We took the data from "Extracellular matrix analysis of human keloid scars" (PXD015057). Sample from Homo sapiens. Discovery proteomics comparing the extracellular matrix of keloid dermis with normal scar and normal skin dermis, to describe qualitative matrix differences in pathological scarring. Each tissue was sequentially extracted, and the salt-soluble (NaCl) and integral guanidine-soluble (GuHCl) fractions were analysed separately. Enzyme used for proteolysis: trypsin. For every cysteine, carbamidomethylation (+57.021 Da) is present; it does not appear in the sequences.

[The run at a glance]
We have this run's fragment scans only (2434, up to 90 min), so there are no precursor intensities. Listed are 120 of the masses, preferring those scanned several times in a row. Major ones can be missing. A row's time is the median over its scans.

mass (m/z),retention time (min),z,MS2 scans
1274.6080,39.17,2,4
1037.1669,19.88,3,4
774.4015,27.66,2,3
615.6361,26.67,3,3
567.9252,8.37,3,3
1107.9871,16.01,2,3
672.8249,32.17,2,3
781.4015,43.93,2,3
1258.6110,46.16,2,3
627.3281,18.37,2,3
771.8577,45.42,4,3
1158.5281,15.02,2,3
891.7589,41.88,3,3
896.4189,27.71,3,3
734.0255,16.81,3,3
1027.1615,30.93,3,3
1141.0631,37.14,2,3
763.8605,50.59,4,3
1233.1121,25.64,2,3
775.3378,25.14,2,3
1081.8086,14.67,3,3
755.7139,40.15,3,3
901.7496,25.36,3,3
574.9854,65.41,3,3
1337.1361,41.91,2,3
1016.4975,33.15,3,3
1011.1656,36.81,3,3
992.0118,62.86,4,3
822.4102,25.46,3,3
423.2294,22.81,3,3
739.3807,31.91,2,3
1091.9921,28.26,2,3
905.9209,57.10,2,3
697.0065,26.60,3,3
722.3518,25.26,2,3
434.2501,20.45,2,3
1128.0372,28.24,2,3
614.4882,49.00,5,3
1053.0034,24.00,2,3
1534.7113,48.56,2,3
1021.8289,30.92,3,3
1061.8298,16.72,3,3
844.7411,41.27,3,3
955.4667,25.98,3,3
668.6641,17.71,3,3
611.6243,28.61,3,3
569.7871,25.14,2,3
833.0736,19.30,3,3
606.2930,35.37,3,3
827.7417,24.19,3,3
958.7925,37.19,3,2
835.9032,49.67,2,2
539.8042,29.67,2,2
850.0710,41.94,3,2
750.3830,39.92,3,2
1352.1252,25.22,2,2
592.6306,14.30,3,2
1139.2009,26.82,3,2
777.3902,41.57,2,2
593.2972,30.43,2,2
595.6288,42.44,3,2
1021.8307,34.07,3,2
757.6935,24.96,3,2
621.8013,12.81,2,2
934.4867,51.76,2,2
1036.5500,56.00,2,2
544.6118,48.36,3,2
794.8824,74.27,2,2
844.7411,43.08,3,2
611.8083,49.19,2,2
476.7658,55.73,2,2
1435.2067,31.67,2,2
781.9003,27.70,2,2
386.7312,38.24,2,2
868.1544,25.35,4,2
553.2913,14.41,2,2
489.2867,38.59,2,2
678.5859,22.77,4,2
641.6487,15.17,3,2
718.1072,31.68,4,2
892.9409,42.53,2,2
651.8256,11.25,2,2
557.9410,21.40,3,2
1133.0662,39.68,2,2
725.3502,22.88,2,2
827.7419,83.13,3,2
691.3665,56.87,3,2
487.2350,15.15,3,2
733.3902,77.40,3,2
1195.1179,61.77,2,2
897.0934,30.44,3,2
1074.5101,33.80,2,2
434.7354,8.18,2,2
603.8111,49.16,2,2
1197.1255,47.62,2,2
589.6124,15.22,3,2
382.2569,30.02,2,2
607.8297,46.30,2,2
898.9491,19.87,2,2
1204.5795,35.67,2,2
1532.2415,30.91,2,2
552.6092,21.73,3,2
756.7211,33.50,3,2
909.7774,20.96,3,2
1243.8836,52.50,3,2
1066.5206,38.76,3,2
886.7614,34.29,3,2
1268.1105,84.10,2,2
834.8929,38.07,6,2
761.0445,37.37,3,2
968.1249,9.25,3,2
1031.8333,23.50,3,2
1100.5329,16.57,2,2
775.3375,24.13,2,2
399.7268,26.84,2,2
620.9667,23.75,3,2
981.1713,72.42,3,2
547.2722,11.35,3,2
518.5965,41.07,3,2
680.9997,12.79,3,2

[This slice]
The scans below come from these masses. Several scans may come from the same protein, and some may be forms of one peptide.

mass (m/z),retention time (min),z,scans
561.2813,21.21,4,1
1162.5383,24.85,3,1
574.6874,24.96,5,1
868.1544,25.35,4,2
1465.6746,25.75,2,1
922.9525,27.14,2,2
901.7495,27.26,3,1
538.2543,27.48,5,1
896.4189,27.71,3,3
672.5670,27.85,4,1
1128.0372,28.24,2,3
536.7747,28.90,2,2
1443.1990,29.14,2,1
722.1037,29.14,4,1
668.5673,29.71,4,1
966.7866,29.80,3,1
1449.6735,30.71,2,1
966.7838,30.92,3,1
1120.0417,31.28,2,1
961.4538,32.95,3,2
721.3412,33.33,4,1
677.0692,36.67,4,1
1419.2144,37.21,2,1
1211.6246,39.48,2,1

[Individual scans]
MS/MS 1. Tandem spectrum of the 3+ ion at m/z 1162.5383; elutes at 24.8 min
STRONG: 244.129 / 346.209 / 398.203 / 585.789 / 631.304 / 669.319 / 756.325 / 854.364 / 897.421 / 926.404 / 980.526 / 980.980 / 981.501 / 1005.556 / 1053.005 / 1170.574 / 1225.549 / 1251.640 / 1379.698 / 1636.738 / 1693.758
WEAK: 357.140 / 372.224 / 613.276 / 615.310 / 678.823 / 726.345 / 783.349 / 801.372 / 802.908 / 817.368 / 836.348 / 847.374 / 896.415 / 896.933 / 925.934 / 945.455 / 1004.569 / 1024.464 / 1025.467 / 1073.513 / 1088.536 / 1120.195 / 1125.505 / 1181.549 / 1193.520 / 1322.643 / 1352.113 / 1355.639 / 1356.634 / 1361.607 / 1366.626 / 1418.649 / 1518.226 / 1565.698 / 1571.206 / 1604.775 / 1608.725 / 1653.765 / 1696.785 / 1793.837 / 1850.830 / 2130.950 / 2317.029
Suggested sequence: GAP[+15.9949]GDRGEP[+15.9949]GPP[+15.9949]GPAGFAGPPGADGQPGAKGEP[+15.9949]GDAGAK (35%)
Source protein: Collagen alpha-1(I) chain (COL1A1, P02452), if the peptide is right
Fragment ions: y4 = 346.21; y7 = 631.30; y9 = 817.37; y10 = 945.46; y12 = 1073.51; y13 = 1170.57; y13 2+ = 585.79; y15 = 1355.64; y20 2+ = 896.93; b8 = 756.33; b10 = 926.40; b13 = 1193.52; b15 = 1361.61; b16 = 1418.65; b17 = 1565.70; b17 2+ = 783.35; b18 = 1636.74; b19 = 1693.76; b19 2+ = 847.37; b24 = 2130.95; y15-H2O 2+ = 669.32; y31-H2O 2+ = 1356.63; AP[+15.9949]GD internal = 357.14

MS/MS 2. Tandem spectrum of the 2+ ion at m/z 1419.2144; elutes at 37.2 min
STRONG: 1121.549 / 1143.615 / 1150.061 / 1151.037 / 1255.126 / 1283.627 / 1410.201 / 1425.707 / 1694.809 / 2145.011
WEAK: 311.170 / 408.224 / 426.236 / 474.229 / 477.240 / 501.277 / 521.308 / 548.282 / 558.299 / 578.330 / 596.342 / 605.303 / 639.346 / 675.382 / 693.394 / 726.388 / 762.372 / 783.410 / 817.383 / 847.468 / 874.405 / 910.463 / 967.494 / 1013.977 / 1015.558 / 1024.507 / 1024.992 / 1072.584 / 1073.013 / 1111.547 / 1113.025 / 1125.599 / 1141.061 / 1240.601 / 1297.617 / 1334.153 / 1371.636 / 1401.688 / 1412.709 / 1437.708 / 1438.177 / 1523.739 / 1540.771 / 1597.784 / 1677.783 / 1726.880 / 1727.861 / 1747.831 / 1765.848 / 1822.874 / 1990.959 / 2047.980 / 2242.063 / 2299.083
Suggested sequence: GLTGPIGPPGPAGAPGDKGESGPSGPAGPTGAR (99%)
Source protein: Collagen alpha-1(I) chain (COL1A1, P02452)
Fragment ions: y5 = 501.28; y6 = 558.30; y8 = 726.39; y9 = 783.41; y11 = 967.49; y12 = 1024.51; y13 = 1111.55; y14 = 1240.60; y15 = 1297.62; y16 = 1425.71; y19 = 1694.81; y20 = 1765.85; y21 = 1822.87; y23 = 1990.96; y24 = 2047.98; y25 = 2145.01; y25 2+ = 1073.01; y26 = 2242.06; y26 2+ = 1121.55; y27 = 2299.08; y27 2+ = 1150.06; y29 2+ = 1255.13; y30 2+ = 1283.63; y31 2+ = 1334.15; b5 = 426.24; b7 = 596.34; b8 = 693.39; b10 = 847.47; b12 = 1015.56; b13 = 1072.58; b14 = 1143.62; b17 = 1412.71; b20 = 1726.88; y19-NH3 = 1677.78; y20-H2O = 1747.83; y26-NH3 2+ = 1113.03; y27-H2O 2+ = 1141.06; b4-H2O = 311.17; b5-H2O = 408.22; b6-H2O = 521.31; b7-H2O = 578.33; b8-H2O = 675.38; b14-H2O = 1125.60; prec-H2O 2+ = 1410.20

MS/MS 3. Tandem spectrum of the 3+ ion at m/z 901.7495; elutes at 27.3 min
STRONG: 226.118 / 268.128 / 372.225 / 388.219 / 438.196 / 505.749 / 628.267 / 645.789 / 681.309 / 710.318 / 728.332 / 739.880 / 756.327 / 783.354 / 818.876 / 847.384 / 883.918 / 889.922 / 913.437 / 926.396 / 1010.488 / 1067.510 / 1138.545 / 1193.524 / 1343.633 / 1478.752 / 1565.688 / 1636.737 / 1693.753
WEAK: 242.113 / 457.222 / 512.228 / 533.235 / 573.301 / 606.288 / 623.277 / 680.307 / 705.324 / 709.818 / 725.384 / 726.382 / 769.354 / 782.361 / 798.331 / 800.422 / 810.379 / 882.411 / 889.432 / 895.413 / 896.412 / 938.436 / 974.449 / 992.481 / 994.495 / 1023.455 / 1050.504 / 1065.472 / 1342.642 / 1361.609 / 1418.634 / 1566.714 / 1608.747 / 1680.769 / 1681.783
Suggested sequence: GAP[+15.9949]GDRGEP[+15.9949]GPP[+15.9949]GPAGFAGPPGADGQP[+15.9949]GAK (35%)
Source protein: Collagen alpha-1(I) chain (COL1A1, P02452), if the peptide is right
Fragment ions: y4 = 388.22; y6 = 573.30; y10 = 913.44; y10 2+ = 457.22; y11 = 1010.49; y11 2+ = 505.75; y12 = 1067.51; y13 = 1138.55; y15 = 1342.64; y20 2+ = 889.43; b3 = 242.11; b8 = 756.33; b10 = 926.40; b11 = 1023.46; b11 2+ = 512.23; b13 = 1193.52; b14 2+ = 645.79; b15 = 1361.61; b15 2+ = 681.31; b16 = 1418.63; b16 2+ = 709.82; b17 = 1565.69; b17 2+ = 783.35; b18 = 1636.74; b18 2+ = 818.88; b19 = 1693.75; b19 2+ = 847.38; y10-NH3 = 896.41; y11-H2O = 992.48; a8 = 728.33; a18 = 1608.75; GPA internal = 226.12; P[+15.9949]GP internal = 268.13; P[+15.9949]GPP[+15.9949]G internal = 438.20; P[+15.9949]GDRGE internal = 628.27; b16 2+ isotope = 710.32

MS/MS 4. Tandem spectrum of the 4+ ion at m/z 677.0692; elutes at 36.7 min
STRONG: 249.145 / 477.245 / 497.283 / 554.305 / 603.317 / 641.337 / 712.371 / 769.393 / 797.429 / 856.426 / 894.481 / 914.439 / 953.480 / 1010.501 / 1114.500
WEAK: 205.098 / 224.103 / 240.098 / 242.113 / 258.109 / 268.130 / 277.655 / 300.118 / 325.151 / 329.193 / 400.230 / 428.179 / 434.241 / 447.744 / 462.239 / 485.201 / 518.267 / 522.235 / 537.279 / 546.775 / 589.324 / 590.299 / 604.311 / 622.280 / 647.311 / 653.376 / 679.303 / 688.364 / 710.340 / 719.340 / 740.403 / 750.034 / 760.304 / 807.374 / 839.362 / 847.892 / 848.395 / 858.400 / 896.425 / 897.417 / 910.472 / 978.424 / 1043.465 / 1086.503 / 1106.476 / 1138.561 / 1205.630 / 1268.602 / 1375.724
Suggested sequence: GFSGLQGPP[+15.9949]GPP[+15.9949]GSP[+15.9949]GEQGPSGASGPAGPR (65%)
Source protein: Collagen alpha-1(I) chain (COL1A1, P02452), if the peptide is right
Fragment ions: y3 = 329.19; y4 = 400.23; y5 = 497.28; y5 2+ = 249.15; y6 = 554.31; y6 2+ = 277.66; y7 = 641.34; y8 = 712.37; y9 = 769.39; y10 = 856.43; y11 = 953.48; y11 2+ = 477.25; y12 = 1010.50; y13 = 1138.56; y16 2+ = 719.34; y19 2+ = 847.89; y20 2+ = 896.43; b2 = 205.10; b5 = 462.24; b6 = 590.30; b7 = 647.31; b10 = 914.44; b14 = 1268.60; y6-NH3 = 537.28; y16-H2O 2+ = 710.34; b10-NH3 = 897.42; a5 = 434.24; GPS-H2O internal = 224.10; EQ-H2O internal = 240.10; GPS internal = 242.11; EQ internal = 258.11; GPP[+15.9949] internal = 268.13; P[+15.9949]GE internal = 300.12; GPP[+15.9949]G internal = 325.15; P[+15.9949]GEQ internal = 428.18; P[+15.9949]GEQG internal = 485.20; y19 2+ isotope = 848.40

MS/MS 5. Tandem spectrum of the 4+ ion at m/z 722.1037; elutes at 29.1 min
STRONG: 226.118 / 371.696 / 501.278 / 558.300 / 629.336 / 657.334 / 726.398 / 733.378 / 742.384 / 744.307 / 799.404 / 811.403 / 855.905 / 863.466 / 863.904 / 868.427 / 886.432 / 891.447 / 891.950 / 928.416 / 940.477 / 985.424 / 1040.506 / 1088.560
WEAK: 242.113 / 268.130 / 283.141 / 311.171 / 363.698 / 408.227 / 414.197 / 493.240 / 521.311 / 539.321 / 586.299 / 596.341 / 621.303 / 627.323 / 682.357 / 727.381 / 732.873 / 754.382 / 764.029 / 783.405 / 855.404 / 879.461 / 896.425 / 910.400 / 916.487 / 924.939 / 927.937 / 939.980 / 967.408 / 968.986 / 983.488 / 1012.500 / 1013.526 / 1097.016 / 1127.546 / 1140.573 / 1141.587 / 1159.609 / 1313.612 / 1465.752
Relative to scan 2, this peptide measures about 47.97 Da heavier. Recurring here: that scan's b7, y5 and y6. Shifted by that mass, divided by the ion's charge: scan 2's y25 2+ to 1097.02.
Suggested sequence: GLTGPIGPP[+15.9949]GPAGAP[+15.9949]GDKGESGPSGP[+15.9949]AGPTGAR (70%)
Source protein: Collagen alpha-1(I) chain (COL1A1, P02452), if the peptide is right
Fragment ions: y5 = 501.28; y6 = 558.30; y7 = 629.34; y8 = 742.38; y8 2+ = 371.70; y9 = 799.40; y10 = 886.43; y11 = 983.49; y12 = 1040.51; y13 = 1127.55; y15 = 1313.61; y19 2+ = 863.90; y21 2+ = 927.94; y25 2+ = 1097.02; y26 3+ = 764.03; b6 = 539.32; b7 = 596.34; b10 = 863.47; b14 = 1159.61; y10-H2O = 868.43; b4-H2O = 311.17; b5-H2O = 408.23; b6-H2O = 521.31; b14-H2O = 1141.59; GPA internal = 226.12; GAP[+15.9949] internal = 242.11; GPP[+15.9949] internal = 268.13; GPAG internal = 283.14; P[+15.9949]GDK internal = 414.20; PP[+15.9949]GPAG internal = 493.24

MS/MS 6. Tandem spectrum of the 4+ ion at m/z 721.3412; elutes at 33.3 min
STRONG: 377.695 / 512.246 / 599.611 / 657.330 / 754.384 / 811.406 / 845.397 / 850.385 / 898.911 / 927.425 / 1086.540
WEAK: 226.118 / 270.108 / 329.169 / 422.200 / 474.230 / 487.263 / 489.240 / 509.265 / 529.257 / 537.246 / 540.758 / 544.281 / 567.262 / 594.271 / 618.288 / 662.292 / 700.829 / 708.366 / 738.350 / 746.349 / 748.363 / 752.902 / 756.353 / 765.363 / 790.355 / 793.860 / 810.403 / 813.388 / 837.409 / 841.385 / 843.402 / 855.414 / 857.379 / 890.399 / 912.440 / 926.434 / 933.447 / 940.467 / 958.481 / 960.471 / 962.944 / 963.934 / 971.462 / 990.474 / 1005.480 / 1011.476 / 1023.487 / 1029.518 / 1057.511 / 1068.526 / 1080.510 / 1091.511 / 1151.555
Suggested sequence: GPPGPMGPPGLAGPP[+15.9949]GESGREGAPGAEGSP[+15.9949]GR (40%)
Source protein: Collagen alpha-1(I) chain (COL1A1, P02452), if the peptide is right
Fragment ions: y5 = 489.24; y6 = 618.29; y8 = 746.35; y9 = 843.40; y9 2+ = 422.20; y11 = 971.46; y15 2+ = 700.83; y16 2+ = 765.36; y17 2+ = 793.86; y18 2+ = 850.39; y18 3+ = 567.26; y19 2+ = 898.91; y19 3+ = 599.61; y20 2+ = 927.43; y21 2+ = 962.94; b6 = 537.25; b7 = 594.27; b10 = 845.40; b11 = 958.48; b12 = 1029.52; b13 = 1086.54; y16-H2O 2+ = 756.35; y18-H2O 2+ = 841.39; y19-NH3 2+ = 890.40; b11-H2O = 940.47; b13-H2O = 1068.53; b23-H2O 2+ = 1011.48; AGP internal = 226.12

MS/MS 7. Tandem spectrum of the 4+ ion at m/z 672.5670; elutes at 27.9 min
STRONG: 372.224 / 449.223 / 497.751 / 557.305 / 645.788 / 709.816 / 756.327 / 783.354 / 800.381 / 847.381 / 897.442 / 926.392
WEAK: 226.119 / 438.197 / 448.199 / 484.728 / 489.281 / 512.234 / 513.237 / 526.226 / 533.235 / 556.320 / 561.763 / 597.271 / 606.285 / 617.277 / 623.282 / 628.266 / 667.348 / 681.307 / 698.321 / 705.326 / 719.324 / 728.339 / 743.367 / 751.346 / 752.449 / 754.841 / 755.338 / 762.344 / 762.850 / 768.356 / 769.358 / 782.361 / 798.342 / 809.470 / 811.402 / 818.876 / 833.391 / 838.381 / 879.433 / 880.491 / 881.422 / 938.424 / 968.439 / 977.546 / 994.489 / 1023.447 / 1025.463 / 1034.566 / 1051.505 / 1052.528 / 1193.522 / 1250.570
Suggested sequence: GAP[+15.9949]GDRGEP[+15.9949]GPP[+15.9949]GPAGFAGPPGADGQPGAK (60%)
Source protein: Collagen alpha-1(I) chain (COL1A1, P02452), if the peptide is right
Fragment ions: y4 = 372.22; y6 = 557.31; y8 = 743.37; y9 = 800.38; y10 = 897.44; y10 2+ = 449.22; y11 = 994.49; y11 2+ = 497.75; y12 = 1051.51; y20 2+ = 881.42; b8 = 756.33; b10 = 926.39; b11 = 1023.45; b11 2+ = 512.23; b13 = 1193.52; b14 2+ = 645.79; b15 2+ = 681.31; b16 2+ = 709.82; b17 2+ = 783.35; b18 2+ = 818.88; b19 2+ = 847.38; y10-H2O = 879.43; b19-H2O 2+ = 838.38; QP internal = 226.12; P[+15.9949]GPP[+15.9949]G internal = 438.20; PGADGQ internal = 526.23; P[+15.9949]GDRGE internal = 628.27

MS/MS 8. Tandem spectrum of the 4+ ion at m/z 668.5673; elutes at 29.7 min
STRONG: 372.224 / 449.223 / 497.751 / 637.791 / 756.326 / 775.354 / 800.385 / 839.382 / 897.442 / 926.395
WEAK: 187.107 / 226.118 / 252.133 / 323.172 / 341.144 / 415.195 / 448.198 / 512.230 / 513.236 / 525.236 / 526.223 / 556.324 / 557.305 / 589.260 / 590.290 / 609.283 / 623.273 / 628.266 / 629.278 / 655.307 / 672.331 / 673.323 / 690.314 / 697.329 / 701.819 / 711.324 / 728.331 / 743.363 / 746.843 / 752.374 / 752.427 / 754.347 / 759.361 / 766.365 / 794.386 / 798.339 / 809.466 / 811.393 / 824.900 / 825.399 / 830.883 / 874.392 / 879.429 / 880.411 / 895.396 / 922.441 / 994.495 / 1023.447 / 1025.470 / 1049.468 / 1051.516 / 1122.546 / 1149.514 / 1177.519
Suggested sequence: GAP[+15.9949]GDRGEP[+15.9949]GPPGPAGFAGPPGADGQPGAK (75%)
Source protein: Collagen alpha-1(I) chain (COL1A1, P02452), if the peptide is right
Fragment ions: y4 = 372.22; y6 = 557.31; y7 = 672.33; y8 = 743.36; y9 = 800.39; y10 = 897.44; y10 2+ = 449.22; y11 = 994.50; y11 2+ = 497.75; y12 = 1051.52; y13 = 1122.55; y19 2+ = 824.90; b8 = 756.33; b10 = 926.40; b11 = 1023.45; b11 2+ = 512.23; b13 = 1177.52; b13 2+ = 589.26; b14 2+ = 637.79; b16 2+ = 701.82; b17 2+ = 775.35; b19 2+ = 839.38; y7-NH3 = 655.31; y10-H2O = 879.43; y10-NH3 = 880.41; b14-NH3 2+ = 629.28; b24-NH3 2+ = 1049.47; a8 = 728.33; QP internal = 226.12; GPP internal = 252.13; PGPA internal = 323.17; PGAD internal = 341.14; PGADGQ internal = 526.22; P[+15.9949]GDRGE internal = 628.27; y19 2+ isotope = 825.40

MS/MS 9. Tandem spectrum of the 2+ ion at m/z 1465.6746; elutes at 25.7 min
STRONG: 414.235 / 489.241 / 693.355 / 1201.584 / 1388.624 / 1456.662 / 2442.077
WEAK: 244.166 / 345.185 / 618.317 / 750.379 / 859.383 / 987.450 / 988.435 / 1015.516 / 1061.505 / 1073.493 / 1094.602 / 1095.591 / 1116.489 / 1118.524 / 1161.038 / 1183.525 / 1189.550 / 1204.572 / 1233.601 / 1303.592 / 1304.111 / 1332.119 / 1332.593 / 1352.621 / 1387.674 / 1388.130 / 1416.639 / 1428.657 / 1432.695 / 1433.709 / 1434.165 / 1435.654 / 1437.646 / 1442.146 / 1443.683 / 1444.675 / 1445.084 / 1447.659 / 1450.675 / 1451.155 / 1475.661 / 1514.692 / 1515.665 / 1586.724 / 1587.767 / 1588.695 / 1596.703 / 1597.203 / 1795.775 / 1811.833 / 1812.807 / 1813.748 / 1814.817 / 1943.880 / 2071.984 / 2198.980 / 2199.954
Suggested sequence: GPP[+15.9949]GPMGP[+15.9949]PGLAGP[+15.9949]PGESGREGAP[+15.9949]GAEGSP[+15.9949]GR (30%)
Source protein: Collagen alpha-1(I) chain (COL1A1, P02452), if the peptide is right
Fragment ions: y3 = 345.19; y5 = 489.24; y9 = 859.38; y11 = 987.45; y12 = 1116.49; y15 = 1416.64; y19 = 1812.81; y25 2+ = 1161.04; y26 2+ = 1189.55; y28 2+ = 1303.59; y29 2+ = 1332.12; y30 2+ = 1388.62; b12 = 1061.51; b13 = 1118.52; b17 = 1514.69; b21 = 1943.88; b27 = 2442.08; y19-NH3 = 1795.78; y31-NH3 2+ = 1428.66; prec-H2O 2+ = 1456.66

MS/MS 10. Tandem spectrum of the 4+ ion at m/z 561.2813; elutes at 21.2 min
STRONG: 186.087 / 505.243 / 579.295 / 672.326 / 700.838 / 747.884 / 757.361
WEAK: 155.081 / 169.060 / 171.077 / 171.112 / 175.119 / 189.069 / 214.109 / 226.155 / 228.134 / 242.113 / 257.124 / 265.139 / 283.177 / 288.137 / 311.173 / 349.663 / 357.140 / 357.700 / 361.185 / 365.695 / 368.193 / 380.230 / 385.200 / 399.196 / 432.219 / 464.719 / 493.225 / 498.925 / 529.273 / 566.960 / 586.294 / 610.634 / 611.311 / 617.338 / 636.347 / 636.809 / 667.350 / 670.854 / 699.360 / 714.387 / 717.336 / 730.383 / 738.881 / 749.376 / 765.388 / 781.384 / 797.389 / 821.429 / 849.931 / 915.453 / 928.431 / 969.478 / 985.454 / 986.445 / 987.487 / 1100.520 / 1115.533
Suggested sequence: GQAGVMGFPGPKGAAGEP[+15.9949]GKAGER (75%)
Source protein: Collagen alpha-1(I) chain (COL1A1, P02452), if the peptide is right
Fragment ions: y1 = 175.12; y3 = 361.19; y4 = 432.22; y6 = 617.34; y7 = 730.38; y7 2+ = 365.70; y10 = 987.49; y12 = 1115.53; y14 2+ = 670.85; y15 2+ = 699.36; y16 2+ = 747.88; y16 3+ = 498.93; y17 2+ = 821.43; y18 2+ = 849.93; y18 3+ = 566.96; y19 2+ = 915.45; y19 3+ = 610.63; b2 = 186.09; b3 = 257.12; y10-H2O = 969.48; y16-H2O 2+ = 738.88; b2-NH3 = 169.06; AGV internal = 228.13; GPK internal = 283.18; GVM internal = 288.14; GEP[+15.9949]G internal = 357.14; PGPK internal = 380.23

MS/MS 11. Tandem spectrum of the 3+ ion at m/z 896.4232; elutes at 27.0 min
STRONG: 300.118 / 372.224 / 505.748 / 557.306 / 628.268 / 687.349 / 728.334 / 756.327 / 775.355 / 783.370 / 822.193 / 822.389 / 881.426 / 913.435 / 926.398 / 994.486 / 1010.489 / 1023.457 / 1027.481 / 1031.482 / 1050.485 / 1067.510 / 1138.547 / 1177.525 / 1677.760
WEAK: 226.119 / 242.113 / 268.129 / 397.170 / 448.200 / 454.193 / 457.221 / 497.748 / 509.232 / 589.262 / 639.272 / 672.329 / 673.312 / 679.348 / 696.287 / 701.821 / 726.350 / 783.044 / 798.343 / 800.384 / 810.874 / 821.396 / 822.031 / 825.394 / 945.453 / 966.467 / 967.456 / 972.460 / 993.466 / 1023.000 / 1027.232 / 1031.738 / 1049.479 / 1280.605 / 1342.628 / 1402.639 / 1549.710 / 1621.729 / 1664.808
Suggested sequence: GAP[+15.9949]GDRGEP[+15.9949]GPPGPAGFAGPP[+15.9949]GADGQPGAK (65%)
Source protein: Collagen alpha-1(I) chain (COL1A1, P02452), if the peptide is right
Fragment ions: y4 = 372.22; y6 = 557.31; y7 = 672.33; y9 = 800.38; y10 = 913.44; y10 2+ = 457.22; y11 = 1010.49; y11 2+ = 505.75; y12 = 1067.51; y13 = 1138.55; y15 = 1342.63; y19 = 1664.81; y20 2+ = 881.43; y22 2+ = 966.47; b3 = 242.11; b8 = 756.33; b10 = 926.40; b11 = 1023.46; b13 = 1177.53; b13 2+ = 589.26; b15 2+ = 673.31; b16 = 1402.64; b16 2+ = 701.82; b17 = 1549.71; b17 2+ = 775.36; b18 2+ = 810.87; b19 = 1677.76; y8-NH3 = 726.35; y9-NH3 = 783.37; y11-NH3 = 993.47; y12-NH3 = 1050.49; a8 = 728.33; QP internal = 226.12; P[+15.9949]GP internal = 268.13; GEP[+15.9949] internal = 300.12; EP[+15.9949]GP internal = 397.17; PP[+15.9949]GAD internal = 454.19; P[+15.9949]GDRGE internal = 628.27

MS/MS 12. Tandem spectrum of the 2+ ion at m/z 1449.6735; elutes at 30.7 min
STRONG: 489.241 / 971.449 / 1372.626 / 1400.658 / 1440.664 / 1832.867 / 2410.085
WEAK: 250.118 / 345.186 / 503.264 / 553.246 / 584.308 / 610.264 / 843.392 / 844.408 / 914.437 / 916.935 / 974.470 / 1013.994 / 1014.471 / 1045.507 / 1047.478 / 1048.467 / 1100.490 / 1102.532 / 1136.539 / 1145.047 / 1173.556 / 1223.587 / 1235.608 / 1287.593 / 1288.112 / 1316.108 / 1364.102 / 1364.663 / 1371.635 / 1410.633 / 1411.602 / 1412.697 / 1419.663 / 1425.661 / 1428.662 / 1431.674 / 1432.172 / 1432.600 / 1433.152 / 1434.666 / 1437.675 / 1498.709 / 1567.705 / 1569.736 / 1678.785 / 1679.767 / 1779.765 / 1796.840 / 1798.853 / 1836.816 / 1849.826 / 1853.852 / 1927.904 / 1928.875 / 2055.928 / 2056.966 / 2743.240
Suggested sequence: GPP[+15.9949]GPMGPPGLAGPP[+15.9949]GESGREGAPGAEGSP[+15.9949]GR (35%)
Source protein: Collagen alpha-1(I) chain (COL1A1, P02452), if the peptide is right
Fragment ions: y3 = 345.19; y5 = 489.24; y9 = 843.39; y10 = 914.44; y11 = 971.45; y12 = 1100.49; y15 = 1400.66; y19 = 1796.84; y20 = 1853.85; y25 2+ = 1145.05; y26 2+ = 1173.56; y28 2+ = 1287.59; y29 2+ = 1316.11; y30 2+ = 1372.63; b6 = 553.25; b7 = 610.26; b11 = 974.47; b12 = 1045.51; b13 = 1102.53; b17 = 1498.71; b20 = 1798.85; b21 = 1927.90; b23 = 2055.93; b27 = 2410.09; y19-NH3 = 1779.77; y20-NH3 = 1836.82; y25-NH3 2+ = 1136.54; y30-NH3 2+ = 1364.10; b3-H2O = 250.12; b18-H2O = 1567.71; prec-H2O 2+ = 1440.66

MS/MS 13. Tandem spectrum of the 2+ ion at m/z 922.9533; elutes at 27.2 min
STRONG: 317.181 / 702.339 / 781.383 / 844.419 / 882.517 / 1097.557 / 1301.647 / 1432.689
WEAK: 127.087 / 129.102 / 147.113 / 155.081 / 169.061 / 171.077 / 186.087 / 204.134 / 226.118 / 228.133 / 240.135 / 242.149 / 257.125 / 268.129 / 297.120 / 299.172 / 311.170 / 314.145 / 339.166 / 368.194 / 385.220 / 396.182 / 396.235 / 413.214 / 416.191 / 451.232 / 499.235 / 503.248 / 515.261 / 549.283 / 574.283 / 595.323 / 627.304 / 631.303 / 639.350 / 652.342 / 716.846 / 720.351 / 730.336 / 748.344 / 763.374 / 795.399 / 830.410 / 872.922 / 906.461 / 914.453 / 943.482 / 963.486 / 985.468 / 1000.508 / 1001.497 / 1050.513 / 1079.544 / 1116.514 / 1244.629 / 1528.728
Suggested sequence: GQAGVMGFPGP[+15.9949]KGAAGEP[+15.9949]GK (75%)
Source protein: Collagen alpha-1(I) chain (COL1A1, P02452), if the peptide is right
Fragment ions: y1 = 147.11; y2 = 204.13; y3 = 317.18; y5 = 503.25; y6 = 574.28; y8 = 702.34; y10 = 943.48; y11 = 1000.51; y12 = 1097.56; y12 2+ = 549.28; y13 = 1244.63; y14 = 1301.65; y15 = 1432.69; y15 2+ = 716.85; y18 2+ = 830.41; b2 = 186.09; b3 = 257.13; b4 = 314.15; b5 = 413.21; b8 = 748.34; b17 = 1528.73; y1-H2O = 129.10; y3-H2O = 299.17; y7-H2O = 627.30; y12-H2O = 1079.54; b2-NH3 = 169.06; b4-NH3 = 297.12; b8-H2O = 730.34; a5 = 385.22; a8 = 720.35; PG-CO internal = 127.09; PG internal = 155.08; GP[+15.9949] internal = 171.08; AGV internal = 228.13; P[+15.9949]K internal = 242.15; PGP[+15.9949] internal = 268.13

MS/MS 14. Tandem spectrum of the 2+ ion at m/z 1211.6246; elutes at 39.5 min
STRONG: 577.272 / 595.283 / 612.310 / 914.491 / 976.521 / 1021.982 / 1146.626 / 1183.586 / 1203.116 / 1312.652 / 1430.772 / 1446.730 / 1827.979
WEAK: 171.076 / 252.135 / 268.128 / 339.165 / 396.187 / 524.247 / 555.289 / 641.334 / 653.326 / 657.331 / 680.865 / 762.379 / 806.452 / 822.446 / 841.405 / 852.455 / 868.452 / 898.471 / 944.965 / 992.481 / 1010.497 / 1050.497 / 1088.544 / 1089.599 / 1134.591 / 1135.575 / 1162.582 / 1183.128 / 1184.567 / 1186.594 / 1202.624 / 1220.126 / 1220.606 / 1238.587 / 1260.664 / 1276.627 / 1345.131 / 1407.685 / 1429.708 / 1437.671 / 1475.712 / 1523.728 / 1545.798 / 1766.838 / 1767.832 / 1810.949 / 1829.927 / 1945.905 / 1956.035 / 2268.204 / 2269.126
Suggested sequence: GPPGSAGAPGKDGLNGLPGPIGP[+15.9949]P[+15.9949]GPR (35%); else GPPGSAGAPGKDGLNGLPGPIGPP[+15.9949]GP[+15.9949]R (35%)
Source protein: Collagen alpha-1(I) chain (COL1A1, P02452), if the peptide is right
Fragment ions, taking the likeliest candidate: y5 = 555.29; y6 = 612.31; y8 = 822.45; y10 = 976.52; y11 = 1089.60; y12 = 1146.63; y13 = 1260.66; y15 = 1430.77; y16 = 1545.80; y19 = 1827.98; y19 2+ = 914.49; y21 = 1956.04; y25 2+ = 1134.59; y26 2+ = 1183.13; b3 = 252.14; b5 = 396.19; b7 = 524.25; b8 = 595.28; b12 = 992.48; b14 = 1162.58; b15 = 1276.63; b17 = 1446.73; b21 = 1810.95; b8-H2O = 577.27; b17-NH3 = 1429.71; prec-H2O 2+ = 1202.62; prec-NH3 2+ = 1203.12; GP[+15.9949] internal = 171.08; P[+15.9949]GP internal = 268.13; PPGS internal = 339.17

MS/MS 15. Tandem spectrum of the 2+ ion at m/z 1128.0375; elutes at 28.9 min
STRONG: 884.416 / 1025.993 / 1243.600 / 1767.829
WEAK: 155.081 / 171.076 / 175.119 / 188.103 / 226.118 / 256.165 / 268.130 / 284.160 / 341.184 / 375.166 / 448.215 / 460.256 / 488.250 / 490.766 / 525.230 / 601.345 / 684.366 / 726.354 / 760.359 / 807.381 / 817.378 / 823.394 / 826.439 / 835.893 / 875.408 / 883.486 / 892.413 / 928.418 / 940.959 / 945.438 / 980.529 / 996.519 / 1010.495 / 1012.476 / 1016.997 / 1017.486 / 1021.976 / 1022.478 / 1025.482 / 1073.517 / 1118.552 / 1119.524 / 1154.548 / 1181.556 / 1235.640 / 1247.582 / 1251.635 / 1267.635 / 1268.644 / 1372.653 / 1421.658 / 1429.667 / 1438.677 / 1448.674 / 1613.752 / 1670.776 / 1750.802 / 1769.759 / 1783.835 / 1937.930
Suggested sequence: GFP[+15.9949]GLPGPSGEP[+15.9949]GKQGPSGASGER (75%)
Source protein: Collagen alpha-1(I) chain (COL1A1, P02452), if the peptide is right
Fragment ions: y1 = 175.12; y4 = 448.22; y8 = 760.36; y9 = 817.38; y10 = 945.44; y13 = 1243.60; y14 = 1372.65; y15 = 1429.67; y17 = 1613.75; y17 2+ = 807.38; y18 = 1670.78; y18 2+ = 835.89; y19 = 1767.83; y19 2+ = 884.42; y20 2+ = 940.96; y21 = 1937.93; y22 2+ = 1025.99; b4 = 375.17; b5 = 488.25; b11 = 1012.48; y10-NH3 = 928.42; y19-NH3 = 1750.80; y19-H2O 2+ = 875.41; y22-H2O 2+ = 1017.00; y22-NH3 2+ = 1017.49; b15-NH3 = 1421.66; a5 = 460.26; prec-NH3 2+ = 1119.52; PG internal = 155.08; P[+15.9949]G internal = 171.08; P[+15.9949]GL internal = 284.16; PGPSGE internal = 525.23

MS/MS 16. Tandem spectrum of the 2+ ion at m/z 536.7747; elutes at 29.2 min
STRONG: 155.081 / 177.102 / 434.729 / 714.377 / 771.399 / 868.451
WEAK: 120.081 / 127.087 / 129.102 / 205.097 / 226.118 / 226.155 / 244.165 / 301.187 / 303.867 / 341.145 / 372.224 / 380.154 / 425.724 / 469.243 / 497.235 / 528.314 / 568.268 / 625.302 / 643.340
Suggested sequence: GFPGADGVAGPK (99%)
Source protein: Collagen alpha-1(I) chain (COL1A1, P02452)
Fragment ions: y2 = 244.17; y3 = 301.19; y4 = 372.22; y6 = 528.31; y7 = 643.34; y8 = 714.38; y9 = 771.40; y10 = 868.45; y10 2+ = 434.73; b2 = 205.10; y1-H2O = 129.10; y2-H2O = 226.16; y10-H2O 2+ = 425.72; a2 = 177.10; PG-CO internal = 127.09; PG internal = 155.08; PGA internal = 226.12; PGAD internal = 341.15; PGADGV internal = 497.24; F immonium = 120.08

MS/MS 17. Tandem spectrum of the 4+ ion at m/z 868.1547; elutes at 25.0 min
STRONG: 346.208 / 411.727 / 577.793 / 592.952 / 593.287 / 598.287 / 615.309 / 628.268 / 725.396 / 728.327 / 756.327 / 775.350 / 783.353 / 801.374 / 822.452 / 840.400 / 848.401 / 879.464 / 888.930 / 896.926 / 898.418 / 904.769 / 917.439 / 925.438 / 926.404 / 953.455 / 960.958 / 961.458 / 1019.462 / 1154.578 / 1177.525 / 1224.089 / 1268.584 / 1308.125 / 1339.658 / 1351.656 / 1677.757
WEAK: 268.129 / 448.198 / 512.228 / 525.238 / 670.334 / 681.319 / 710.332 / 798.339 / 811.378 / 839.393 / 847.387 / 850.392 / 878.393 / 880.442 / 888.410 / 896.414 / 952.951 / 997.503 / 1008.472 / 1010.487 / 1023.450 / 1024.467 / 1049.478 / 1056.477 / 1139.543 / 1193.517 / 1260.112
Suggested sequence: GAP[+15.9949]GDRGEP[+15.9949]GPPGPAGFAGPP[+15.9949]GADGQPGAKGEPGDAGAK (30%)
Source protein: Collagen alpha-1(I) chain (COL1A1, P02452), if the peptide is right
Fragment ions: y4 = 346.21; y7 = 615.31; y9 = 801.37; y13 = 1154.58; y13 2+ = 577.79; y15 = 1339.66; y15 2+ = 670.33; y19 2+ = 848.40; y20 2+ = 896.93; y20 3+ = 598.29; y21 2+ = 925.44; y22 2+ = 960.96; y28 2+ = 1224.09; b8 = 756.33; b10 = 926.40; b11 = 1023.45; b11 2+ = 512.23; b13 = 1177.53; b17 2+ = 775.35; b19 = 1677.76; b19 2+ = 839.39; b23 2+ = 1008.47; y20-NH3 2+ = 888.41; a8 = 728.33; P[+15.9949]GP internal = 268.13; P[+15.9949]GDRGE internal = 628.27; y22 2+ isotope = 961.46

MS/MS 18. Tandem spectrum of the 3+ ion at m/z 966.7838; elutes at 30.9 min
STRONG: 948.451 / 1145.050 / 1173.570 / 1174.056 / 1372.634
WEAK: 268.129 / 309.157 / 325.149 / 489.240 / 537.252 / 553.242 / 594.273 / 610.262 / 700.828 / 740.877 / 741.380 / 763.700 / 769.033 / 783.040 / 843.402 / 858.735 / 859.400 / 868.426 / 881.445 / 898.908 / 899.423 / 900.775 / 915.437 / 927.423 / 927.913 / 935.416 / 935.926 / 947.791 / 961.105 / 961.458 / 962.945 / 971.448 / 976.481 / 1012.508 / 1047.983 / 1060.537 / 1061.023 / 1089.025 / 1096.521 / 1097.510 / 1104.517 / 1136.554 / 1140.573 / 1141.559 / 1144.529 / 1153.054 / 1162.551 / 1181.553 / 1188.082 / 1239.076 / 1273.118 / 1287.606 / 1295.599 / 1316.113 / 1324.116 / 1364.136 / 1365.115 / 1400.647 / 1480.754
Suggested sequence: GPP[+15.9949]GPMGPPGLAGPP[+15.9949]GESGREGAPGAEGSP[+15.9949]GR (35%)
Source protein: Collagen alpha-1(I) chain (COL1A1, P02452), if the peptide is right
Fragment ions: y5 = 489.24; y9 = 843.40; y11 = 971.45; y15 = 1400.65; y15 2+ = 700.83; y19 2+ = 898.91; y20 2+ = 927.42; y21 2+ = 962.95; y23 2+ = 1047.98; y24 2+ = 1096.52; y25 2+ = 1145.05; y26 2+ = 1173.57; y27 2+ = 1239.08; y28 2+ = 1287.61; y29 2+ = 1316.11; y30 2+ = 1372.63; b3 = 268.13; b4 = 325.15; b6 = 553.24; b7 = 610.26; y14-H2O = 1295.60; y30-NH3 2+ = 1364.14; prec-NH3 3+ = 961.11; GPPG internal = 309.16; PMGPPG internal = 537.25

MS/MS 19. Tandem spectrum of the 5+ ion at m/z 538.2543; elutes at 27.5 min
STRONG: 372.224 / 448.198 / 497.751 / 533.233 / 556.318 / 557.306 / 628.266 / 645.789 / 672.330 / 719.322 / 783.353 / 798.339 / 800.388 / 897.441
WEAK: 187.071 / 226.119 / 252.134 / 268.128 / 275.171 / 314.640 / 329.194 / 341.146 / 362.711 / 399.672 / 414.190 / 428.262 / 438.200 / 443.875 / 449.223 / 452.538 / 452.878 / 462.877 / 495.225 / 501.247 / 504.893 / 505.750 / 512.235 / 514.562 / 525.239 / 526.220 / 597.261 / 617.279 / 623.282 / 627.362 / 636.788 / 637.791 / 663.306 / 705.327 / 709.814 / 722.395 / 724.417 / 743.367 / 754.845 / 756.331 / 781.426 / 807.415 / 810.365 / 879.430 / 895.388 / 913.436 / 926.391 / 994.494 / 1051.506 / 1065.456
Suggested sequence: GAP[+15.9949]GDRGEP[+15.9949]GPP[+15.9949]GPAGFAGPPGADGQPGAK (55%)
Source protein: Collagen alpha-1(I) chain (COL1A1, P02452), if the peptide is right
Fragment ions: y3 = 275.17; y4 = 372.22; y6 = 557.31; y7 = 672.33; y8 = 743.37; y9 = 800.39; y10 = 897.44; y10 2+ = 449.22; y11 = 994.49; y11 2+ = 497.75; y12 = 1051.51; b8 = 756.33; b10 = 926.39; b13 2+ = 597.26; b14 2+ = 645.79; b16 2+ = 709.81; b17 2+ = 783.35; y10-H2O = 879.43; b14-H2O 2+ = 636.79; b18-NH3 2+ = 810.37; GE internal = 187.07; QP internal = 226.12; GPP internal = 252.13; P[+15.9949]GP internal = 268.13; PGAD internal = 341.15; P[+15.9949]GPP[+15.9949]G internal = 438.20; PAGFAG internal = 501.25; P[+15.9949]GDRGE internal = 628.27

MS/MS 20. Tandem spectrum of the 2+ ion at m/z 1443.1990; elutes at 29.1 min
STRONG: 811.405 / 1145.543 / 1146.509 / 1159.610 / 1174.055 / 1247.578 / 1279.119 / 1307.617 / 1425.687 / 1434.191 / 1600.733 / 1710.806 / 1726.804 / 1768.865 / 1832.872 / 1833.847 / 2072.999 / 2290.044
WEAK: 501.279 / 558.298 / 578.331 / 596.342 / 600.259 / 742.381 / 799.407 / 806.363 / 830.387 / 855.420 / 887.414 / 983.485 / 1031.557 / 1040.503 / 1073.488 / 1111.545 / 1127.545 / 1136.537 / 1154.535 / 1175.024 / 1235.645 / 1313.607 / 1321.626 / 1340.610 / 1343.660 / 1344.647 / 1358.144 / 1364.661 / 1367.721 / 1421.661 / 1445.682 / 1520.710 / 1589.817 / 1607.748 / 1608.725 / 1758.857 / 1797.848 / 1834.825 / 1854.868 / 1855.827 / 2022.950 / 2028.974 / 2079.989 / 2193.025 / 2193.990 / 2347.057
Against scan 2, the neutral mass is about 47.97 Da heavier. The peaks in common include scan 2's b7, y5 and y6. Shifted by that mass, divided by the ion's charge: that scan's y25 to 2193.03, y26 to 2290.04, y26 2+ to 1145.54, y27 to 2347.06, y27 2+ to 1174.06.
Suggested sequence: GLTGPIGPP[+15.9949]GPAGAP[+15.9949]GDKGESGPSGP[+15.9949]AGPTGAR (70%)
Source protein: Collagen alpha-1(I) chain (COL1A1, P02452), if the peptide is right
Fragment ions: y5 = 501.28; y6 = 558.30; y8 = 742.38; y9 = 799.41; y11 = 983.49; y12 = 1040.50; y13 = 1127.55; y15 = 1313.61; y19 = 1726.80; y20 = 1797.85; y21 = 1854.87; y23 = 2022.95; y24 = 2079.99; y25 = 2193.03; y26 = 2290.04; y26 2+ = 1145.54; y27 = 2347.06; y27 2+ = 1174.06; y29 2+ = 1279.12; y30 2+ = 1307.62; y31 2+ = 1358.14; b7 = 596.34; b12 = 1031.56; b14 = 1159.61; b20 = 1758.86; y26-H2O 2+ = 1136.54; b7-H2O = 578.33; prec-H2O 2+ = 1434.19; P[+15.9949]GDKGE internal = 600.26

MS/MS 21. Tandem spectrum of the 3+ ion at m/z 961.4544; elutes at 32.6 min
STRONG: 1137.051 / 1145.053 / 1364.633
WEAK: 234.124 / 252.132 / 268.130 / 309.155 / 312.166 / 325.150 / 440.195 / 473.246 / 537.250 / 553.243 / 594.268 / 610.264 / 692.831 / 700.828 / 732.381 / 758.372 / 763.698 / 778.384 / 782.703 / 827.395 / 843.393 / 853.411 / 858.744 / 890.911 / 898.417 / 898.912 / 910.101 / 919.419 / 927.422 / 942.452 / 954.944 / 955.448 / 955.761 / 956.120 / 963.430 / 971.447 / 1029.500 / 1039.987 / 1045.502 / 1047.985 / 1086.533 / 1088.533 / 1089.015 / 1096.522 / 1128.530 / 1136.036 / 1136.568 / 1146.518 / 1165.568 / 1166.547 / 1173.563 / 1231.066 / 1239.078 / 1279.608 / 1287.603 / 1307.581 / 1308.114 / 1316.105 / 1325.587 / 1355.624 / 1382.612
Suggested sequence: GPPGPMGPP[+15.9949]GLAGPPGESGREGAP[+15.9949]GAEGSPGR (20%); else GPPGPMGPPGLAGPP[+15.9949]GESGREGAP[+15.9949]GAEGSPGR (10%); else GPPGPMGPP[+15.9949]GLAGPP[+15.9949]GESGREGAPGAEGSPGR (5%)
Source protein: Collagen alpha-1(I) chain (COL1A1, P02452), if the peptide is right
Fragment ions, taking the likeliest candidate: y5 = 473.25; y9 = 843.39; y11 = 971.45; y15 2+ = 700.83; y19 2+ = 890.91; y20 2+ = 919.42; y21 2+ = 954.94; y23 2+ = 1039.99; y24 2+ = 1096.52; y25 2+ = 1145.05; y26 2+ = 1173.56; y27 2+ = 1239.08; y28 2+ = 1287.60; y29 2+ = 1316.11; y30 2+ = 1364.63; y30 3+ = 910.10; y31 3+ = 942.45; b3 = 252.13; b4 = 309.16; b6 = 537.25; b7 = 594.27; b12 = 1045.50; y3-NH3 = 312.17; y25-H2O 2+ = 1136.04; y29-NH3 2+ = 1307.58; y30-H2O 2+ = 1355.62; b3-H2O = 234.12; prec-H2O 3+ = 955.45; prec-NH3 3+ = 955.76; GPP[+15.9949] internal = 268.13; GPP[+15.9949]G internal = 325.15; PGPMG internal = 440.20; PMGPP[+15.9949]G internal = 553.24

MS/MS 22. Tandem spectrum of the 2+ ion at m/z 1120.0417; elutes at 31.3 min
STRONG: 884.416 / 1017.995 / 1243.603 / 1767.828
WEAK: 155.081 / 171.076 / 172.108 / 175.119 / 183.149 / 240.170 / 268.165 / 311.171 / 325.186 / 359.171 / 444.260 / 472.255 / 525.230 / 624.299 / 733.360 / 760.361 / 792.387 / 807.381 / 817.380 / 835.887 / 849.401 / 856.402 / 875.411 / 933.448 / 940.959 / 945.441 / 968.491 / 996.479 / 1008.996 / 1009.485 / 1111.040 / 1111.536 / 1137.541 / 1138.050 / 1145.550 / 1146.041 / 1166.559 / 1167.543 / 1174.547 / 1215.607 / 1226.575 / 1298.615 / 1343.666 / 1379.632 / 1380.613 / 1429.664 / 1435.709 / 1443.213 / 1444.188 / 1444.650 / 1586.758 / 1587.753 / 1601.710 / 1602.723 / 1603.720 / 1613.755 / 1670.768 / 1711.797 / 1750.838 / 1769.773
Suggested sequence: GFPGLPGPSGEP[+15.9949]GKQGPSGASGER (75%)
Source protein: Collagen alpha-1(I) chain (COL1A1, P02452), if the peptide is right
Fragment ions: y1 = 175.12; y8 = 760.36; y9 = 817.38; y10 = 945.44; y13 = 1243.60; y15 = 1429.66; y17 = 1613.76; y17 2+ = 807.38; y18 = 1670.77; y18 2+ = 835.89; y19 = 1767.83; y19 2+ = 884.42; y20 2+ = 940.96; y22 2+ = 1018.00; b4 = 359.17; b5 = 472.26; b11 = 996.48; b13 = 1166.56; y13-NH3 = 1226.58; y19-H2O 2+ = 875.41; y22-H2O 2+ = 1009.00; y22-NH3 2+ = 1009.49; a5 = 444.26; prec-H2O 2+ = 1111.04; prec-NH3 2+ = 1111.54; PG internal = 155.08; P[+15.9949]G internal = 171.08; PGL internal = 268.17; GLPG internal = 325.19; PGPSGE internal = 525.23

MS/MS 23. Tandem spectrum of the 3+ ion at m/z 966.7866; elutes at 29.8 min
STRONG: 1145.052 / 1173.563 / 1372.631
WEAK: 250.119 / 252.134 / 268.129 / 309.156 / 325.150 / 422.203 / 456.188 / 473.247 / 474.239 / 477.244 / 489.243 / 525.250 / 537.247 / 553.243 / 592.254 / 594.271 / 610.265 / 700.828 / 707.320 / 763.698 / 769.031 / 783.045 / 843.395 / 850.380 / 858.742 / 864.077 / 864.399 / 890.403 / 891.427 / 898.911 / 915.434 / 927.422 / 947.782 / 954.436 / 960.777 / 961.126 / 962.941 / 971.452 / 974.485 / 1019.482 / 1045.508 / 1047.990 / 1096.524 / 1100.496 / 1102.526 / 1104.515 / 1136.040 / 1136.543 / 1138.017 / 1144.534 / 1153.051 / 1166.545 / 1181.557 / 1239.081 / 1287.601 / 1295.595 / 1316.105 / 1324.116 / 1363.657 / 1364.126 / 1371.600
Suggested sequence: GPP[+15.9949]GPMGPPGLAGPP[+15.9949]GESGREGAP[+15.9949]GAEGSPGR (55%); else GPP[+15.9949]GPMGPPGLAGPP[+15.9949]GESGREGAPGAEGSP[+15.9949]GR (15%)
Source protein: Collagen alpha-1(I) chain (COL1A1, P02452), if the peptide is right
Fragment ions, taking the likeliest candidate: y5 = 473.25; y9 = 843.40; y11 = 971.45; y12 = 1100.50; y15 2+ = 700.83; y18 2+ = 850.38; y19 2+ = 898.91; y20 2+ = 927.42; y21 2+ = 962.94; y22 2+ = 1019.48; y23 2+ = 1047.99; y24 2+ = 1096.52; y25 2+ = 1145.05; y26 2+ = 1173.56; y27 2+ = 1239.08; y28 2+ = 1287.60; y29 2+ = 1316.11; y30 2+ = 1372.63; y31 3+ = 947.78; b3 = 268.13; b4 = 325.15; b5 = 422.20; b6 = 553.24; b7 = 610.27; b8 = 707.32; b11 = 974.49; b12 = 1045.51; b13 = 1102.53; y11-NH3 = 954.44; y19-NH3 2+ = 890.40; y25-H2O 2+ = 1136.04; y30-NH3 2+ = 1364.13; b3-H2O = 250.12; b7-H2O = 592.25; b25-H2O 2+ = 1104.52; a6 = 525.25; prec-H2O 3+ = 960.78; GPP internal = 252.13; GPPG internal = 309.16; P[+15.9949]GPMG internal = 456.19; PMGPPG internal = 537.25; y25-H2O 2+ isotope = 1136.54

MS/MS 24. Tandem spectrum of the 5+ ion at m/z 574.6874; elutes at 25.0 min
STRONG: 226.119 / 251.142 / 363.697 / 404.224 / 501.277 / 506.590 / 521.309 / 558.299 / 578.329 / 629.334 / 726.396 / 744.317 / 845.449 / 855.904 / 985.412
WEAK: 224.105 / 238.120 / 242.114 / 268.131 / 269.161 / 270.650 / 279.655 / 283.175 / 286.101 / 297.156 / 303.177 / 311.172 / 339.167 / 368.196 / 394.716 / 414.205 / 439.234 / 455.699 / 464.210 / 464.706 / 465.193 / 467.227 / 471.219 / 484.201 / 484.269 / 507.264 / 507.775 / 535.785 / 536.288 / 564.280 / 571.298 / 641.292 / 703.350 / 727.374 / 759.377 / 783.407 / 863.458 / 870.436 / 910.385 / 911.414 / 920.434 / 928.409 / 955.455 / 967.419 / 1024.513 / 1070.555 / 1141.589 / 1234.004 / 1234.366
Suggested sequence: GLTGPIGPP[+15.9949]GPAGAP[+15.9949]GDKGESGPSGPAGPTGAR (35%)
Source protein: Collagen alpha-1(I) chain (COL1A1, P02452), if the peptide is right
Fragment ions: y3 = 303.18; y4 = 404.22; y5 = 501.28; y5 2+ = 251.14; y6 = 558.30; y6 2+ = 279.66; y7 = 629.33; y8 2+ = 363.70; y9 = 783.41; y10 = 870.44; y12 = 1024.51; y19 2+ = 855.90; y22 2+ = 955.46; b10 = 863.46; y6-H2O 2+ = 270.65; y21-NH3 2+ = 911.41; b4-H2O = 311.17; b6-H2O = 521.31; b7-H2O = 578.33; b10-H2O = 845.45; b13-H2O = 1070.56; b14-H2O = 1141.59; GPA internal = 226.12; GAP[+15.9949] internal = 242.11; P[+15.9949]GD internal = 286.10; PAGA internal = 297.16; P[+15.9949]GPA internal = 339.17; P[+15.9949]GPAGA internal = 467.23; P[+15.9949]GDKG internal = 471.22

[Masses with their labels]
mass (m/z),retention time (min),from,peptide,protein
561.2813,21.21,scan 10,GQAGVMGFPGPKGAAGEP[+15.9949]GKAGER (uncertain),"COL1A1, if the peptide is right"
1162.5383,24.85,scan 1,GAP[+15.9949]GDRGEP[+15.9949]GPP[+15.9949]GPAGFAGPPGADGQPGAKGEP[+15.9949]GDAGAK (only a guess),"COL1A1, if the peptide is right"
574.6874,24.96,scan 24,GLTGPIGPP[+15.9949]GPAGAP[+15.9949]GDKGESGPSGPAGPTGAR (only a guess),"COL1A1, if the peptide is right"
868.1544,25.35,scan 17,GAP[+15.9949]GDRGEP[+15.9949]GPPGPAGFAGPP[+15.9949]GADGQPGAKGEPGDAGAK (only a guess),"COL1A1, if the peptide is right"
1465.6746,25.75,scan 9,GPP[+15.9949]GPMGP[+15.9949]PGLAGP[+15.9949]PGESGREGAP[+15.9949]GAEGSP[+15.9949]GR (only a guess),"COL1A1, if the peptide is right"
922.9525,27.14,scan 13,GQAGVMGFPGP[+15.9949]KGAAGEP[+15.9949]GK (uncertain),"COL1A1, if the peptide is right"
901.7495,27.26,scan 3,GAP[+15.9949]GDRGEP[+15.9949]GPP[+15.9949]GPAGFAGPPGADGQP[+15.9949]GAK (only a guess),"COL1A1, if the peptide is right"
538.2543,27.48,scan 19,GAP[+15.9949]GDRGEP[+15.9949]GPP[+15.9949]GPAGFAGPPGADGQPGAK (uncertain),"COL1A1, if the peptide is right"
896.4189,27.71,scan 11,GAP[+15.9949]GDRGEP[+15.9949]GPPGPAGFAGPP[+15.9949]GADGQPGAK (uncertain),"COL1A1, if the peptide is right"
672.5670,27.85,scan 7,GAP[+15.9949]GDRGEP[+15.9949]GPP[+15.9949]GPAGFAGPPGADGQPGAK (uncertain),"COL1A1, if the peptide is right"
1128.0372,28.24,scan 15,GFP[+15.9949]GLPGPSGEP[+15.9949]GKQGPSGASGER (uncertain),"COL1A1, if the peptide is right"
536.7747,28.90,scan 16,GFPGADGVAGPK,COL1A1
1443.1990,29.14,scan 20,GLTGPIGPP[+15.9949]GPAGAP[+15.9949]GDKGESGPSGP[+15.9949]AGPTGAR (uncertain),"COL1A1, if the peptide is right"
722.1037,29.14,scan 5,GLTGPIGPP[+15.9949]GPAGAP[+15.9949]GDKGESGPSGP[+15.9949]AGPTGAR (uncertain),"COL1A1, if the peptide is right"
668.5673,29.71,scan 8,GAP[+15.9949]GDRGEP[+15.9949]GPPGPAGFAGPPGADGQPGAK (uncertain),"COL1A1, if the peptide is right"
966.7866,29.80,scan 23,GPP[+15.9949]GPMGPPGLAGPP[+15.9949]GESGREGAP[+15.9949]GAEGSPGR (uncertain),"COL1A1, if the peptide is right"
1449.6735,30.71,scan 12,GPP[+15.9949]GPMGPPGLAGPP[+15.9949]GESGREGAPGAEGSP[+15.9949]GR (only a guess),"COL1A1, if the peptide is right"
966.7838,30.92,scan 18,GPP[+15.9949]GPMGPPGLAGPP[+15.9949]GESGREGAPGAEGSP[+15.9949]GR (only a guess),"COL1A1, if the peptide is right"
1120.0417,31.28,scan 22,GFPGLPGPSGEP[+15.9949]GKQGPSGASGER (uncertain),"COL1A1, if the peptide is right"
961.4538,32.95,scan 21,GPPGPMGPP[+15.9949]GLAGPPGESGREGAP[+15.9949]GAEGSPGR (only a guess),"COL1A1, if the peptide is right"
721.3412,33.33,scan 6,GPPGPMGPPGLAGPP[+15.9949]GESGREGAPGAEGSP[+15.9949]GR (only a guess),"COL1A1, if the peptide is right"
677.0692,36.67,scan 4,GFSGLQGPP[+15.9949]GPP[+15.9949]GSP[+15.9949]GEQGPSGASGPAGPR (uncertain),"COL1A1, if the peptide is right"
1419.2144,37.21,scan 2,GLTGPIGPPGPAGAPGDKGESGPSGPAGPTGAR,COL1A1
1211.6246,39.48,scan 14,GPPGSAGAPGKDGLNGLPGPIGP[+15.9949]P[+15.9949]GPR (only a guess),"COL1A1, if the peptide is right"

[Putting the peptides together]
- Scans 2 and 16: 2 peptides of Collagen alpha-1(I) chain (COL1A1, P02452). These scans cover residues 494-505 and 764-796 of its 1464 residues. Scans 1, 3, 4, 5, 6, 7, 8, 9, 10, 11, 12, 13, 14, 15, 17, 18, 19, 20, 21, 22, 23 and 24 may belong here too.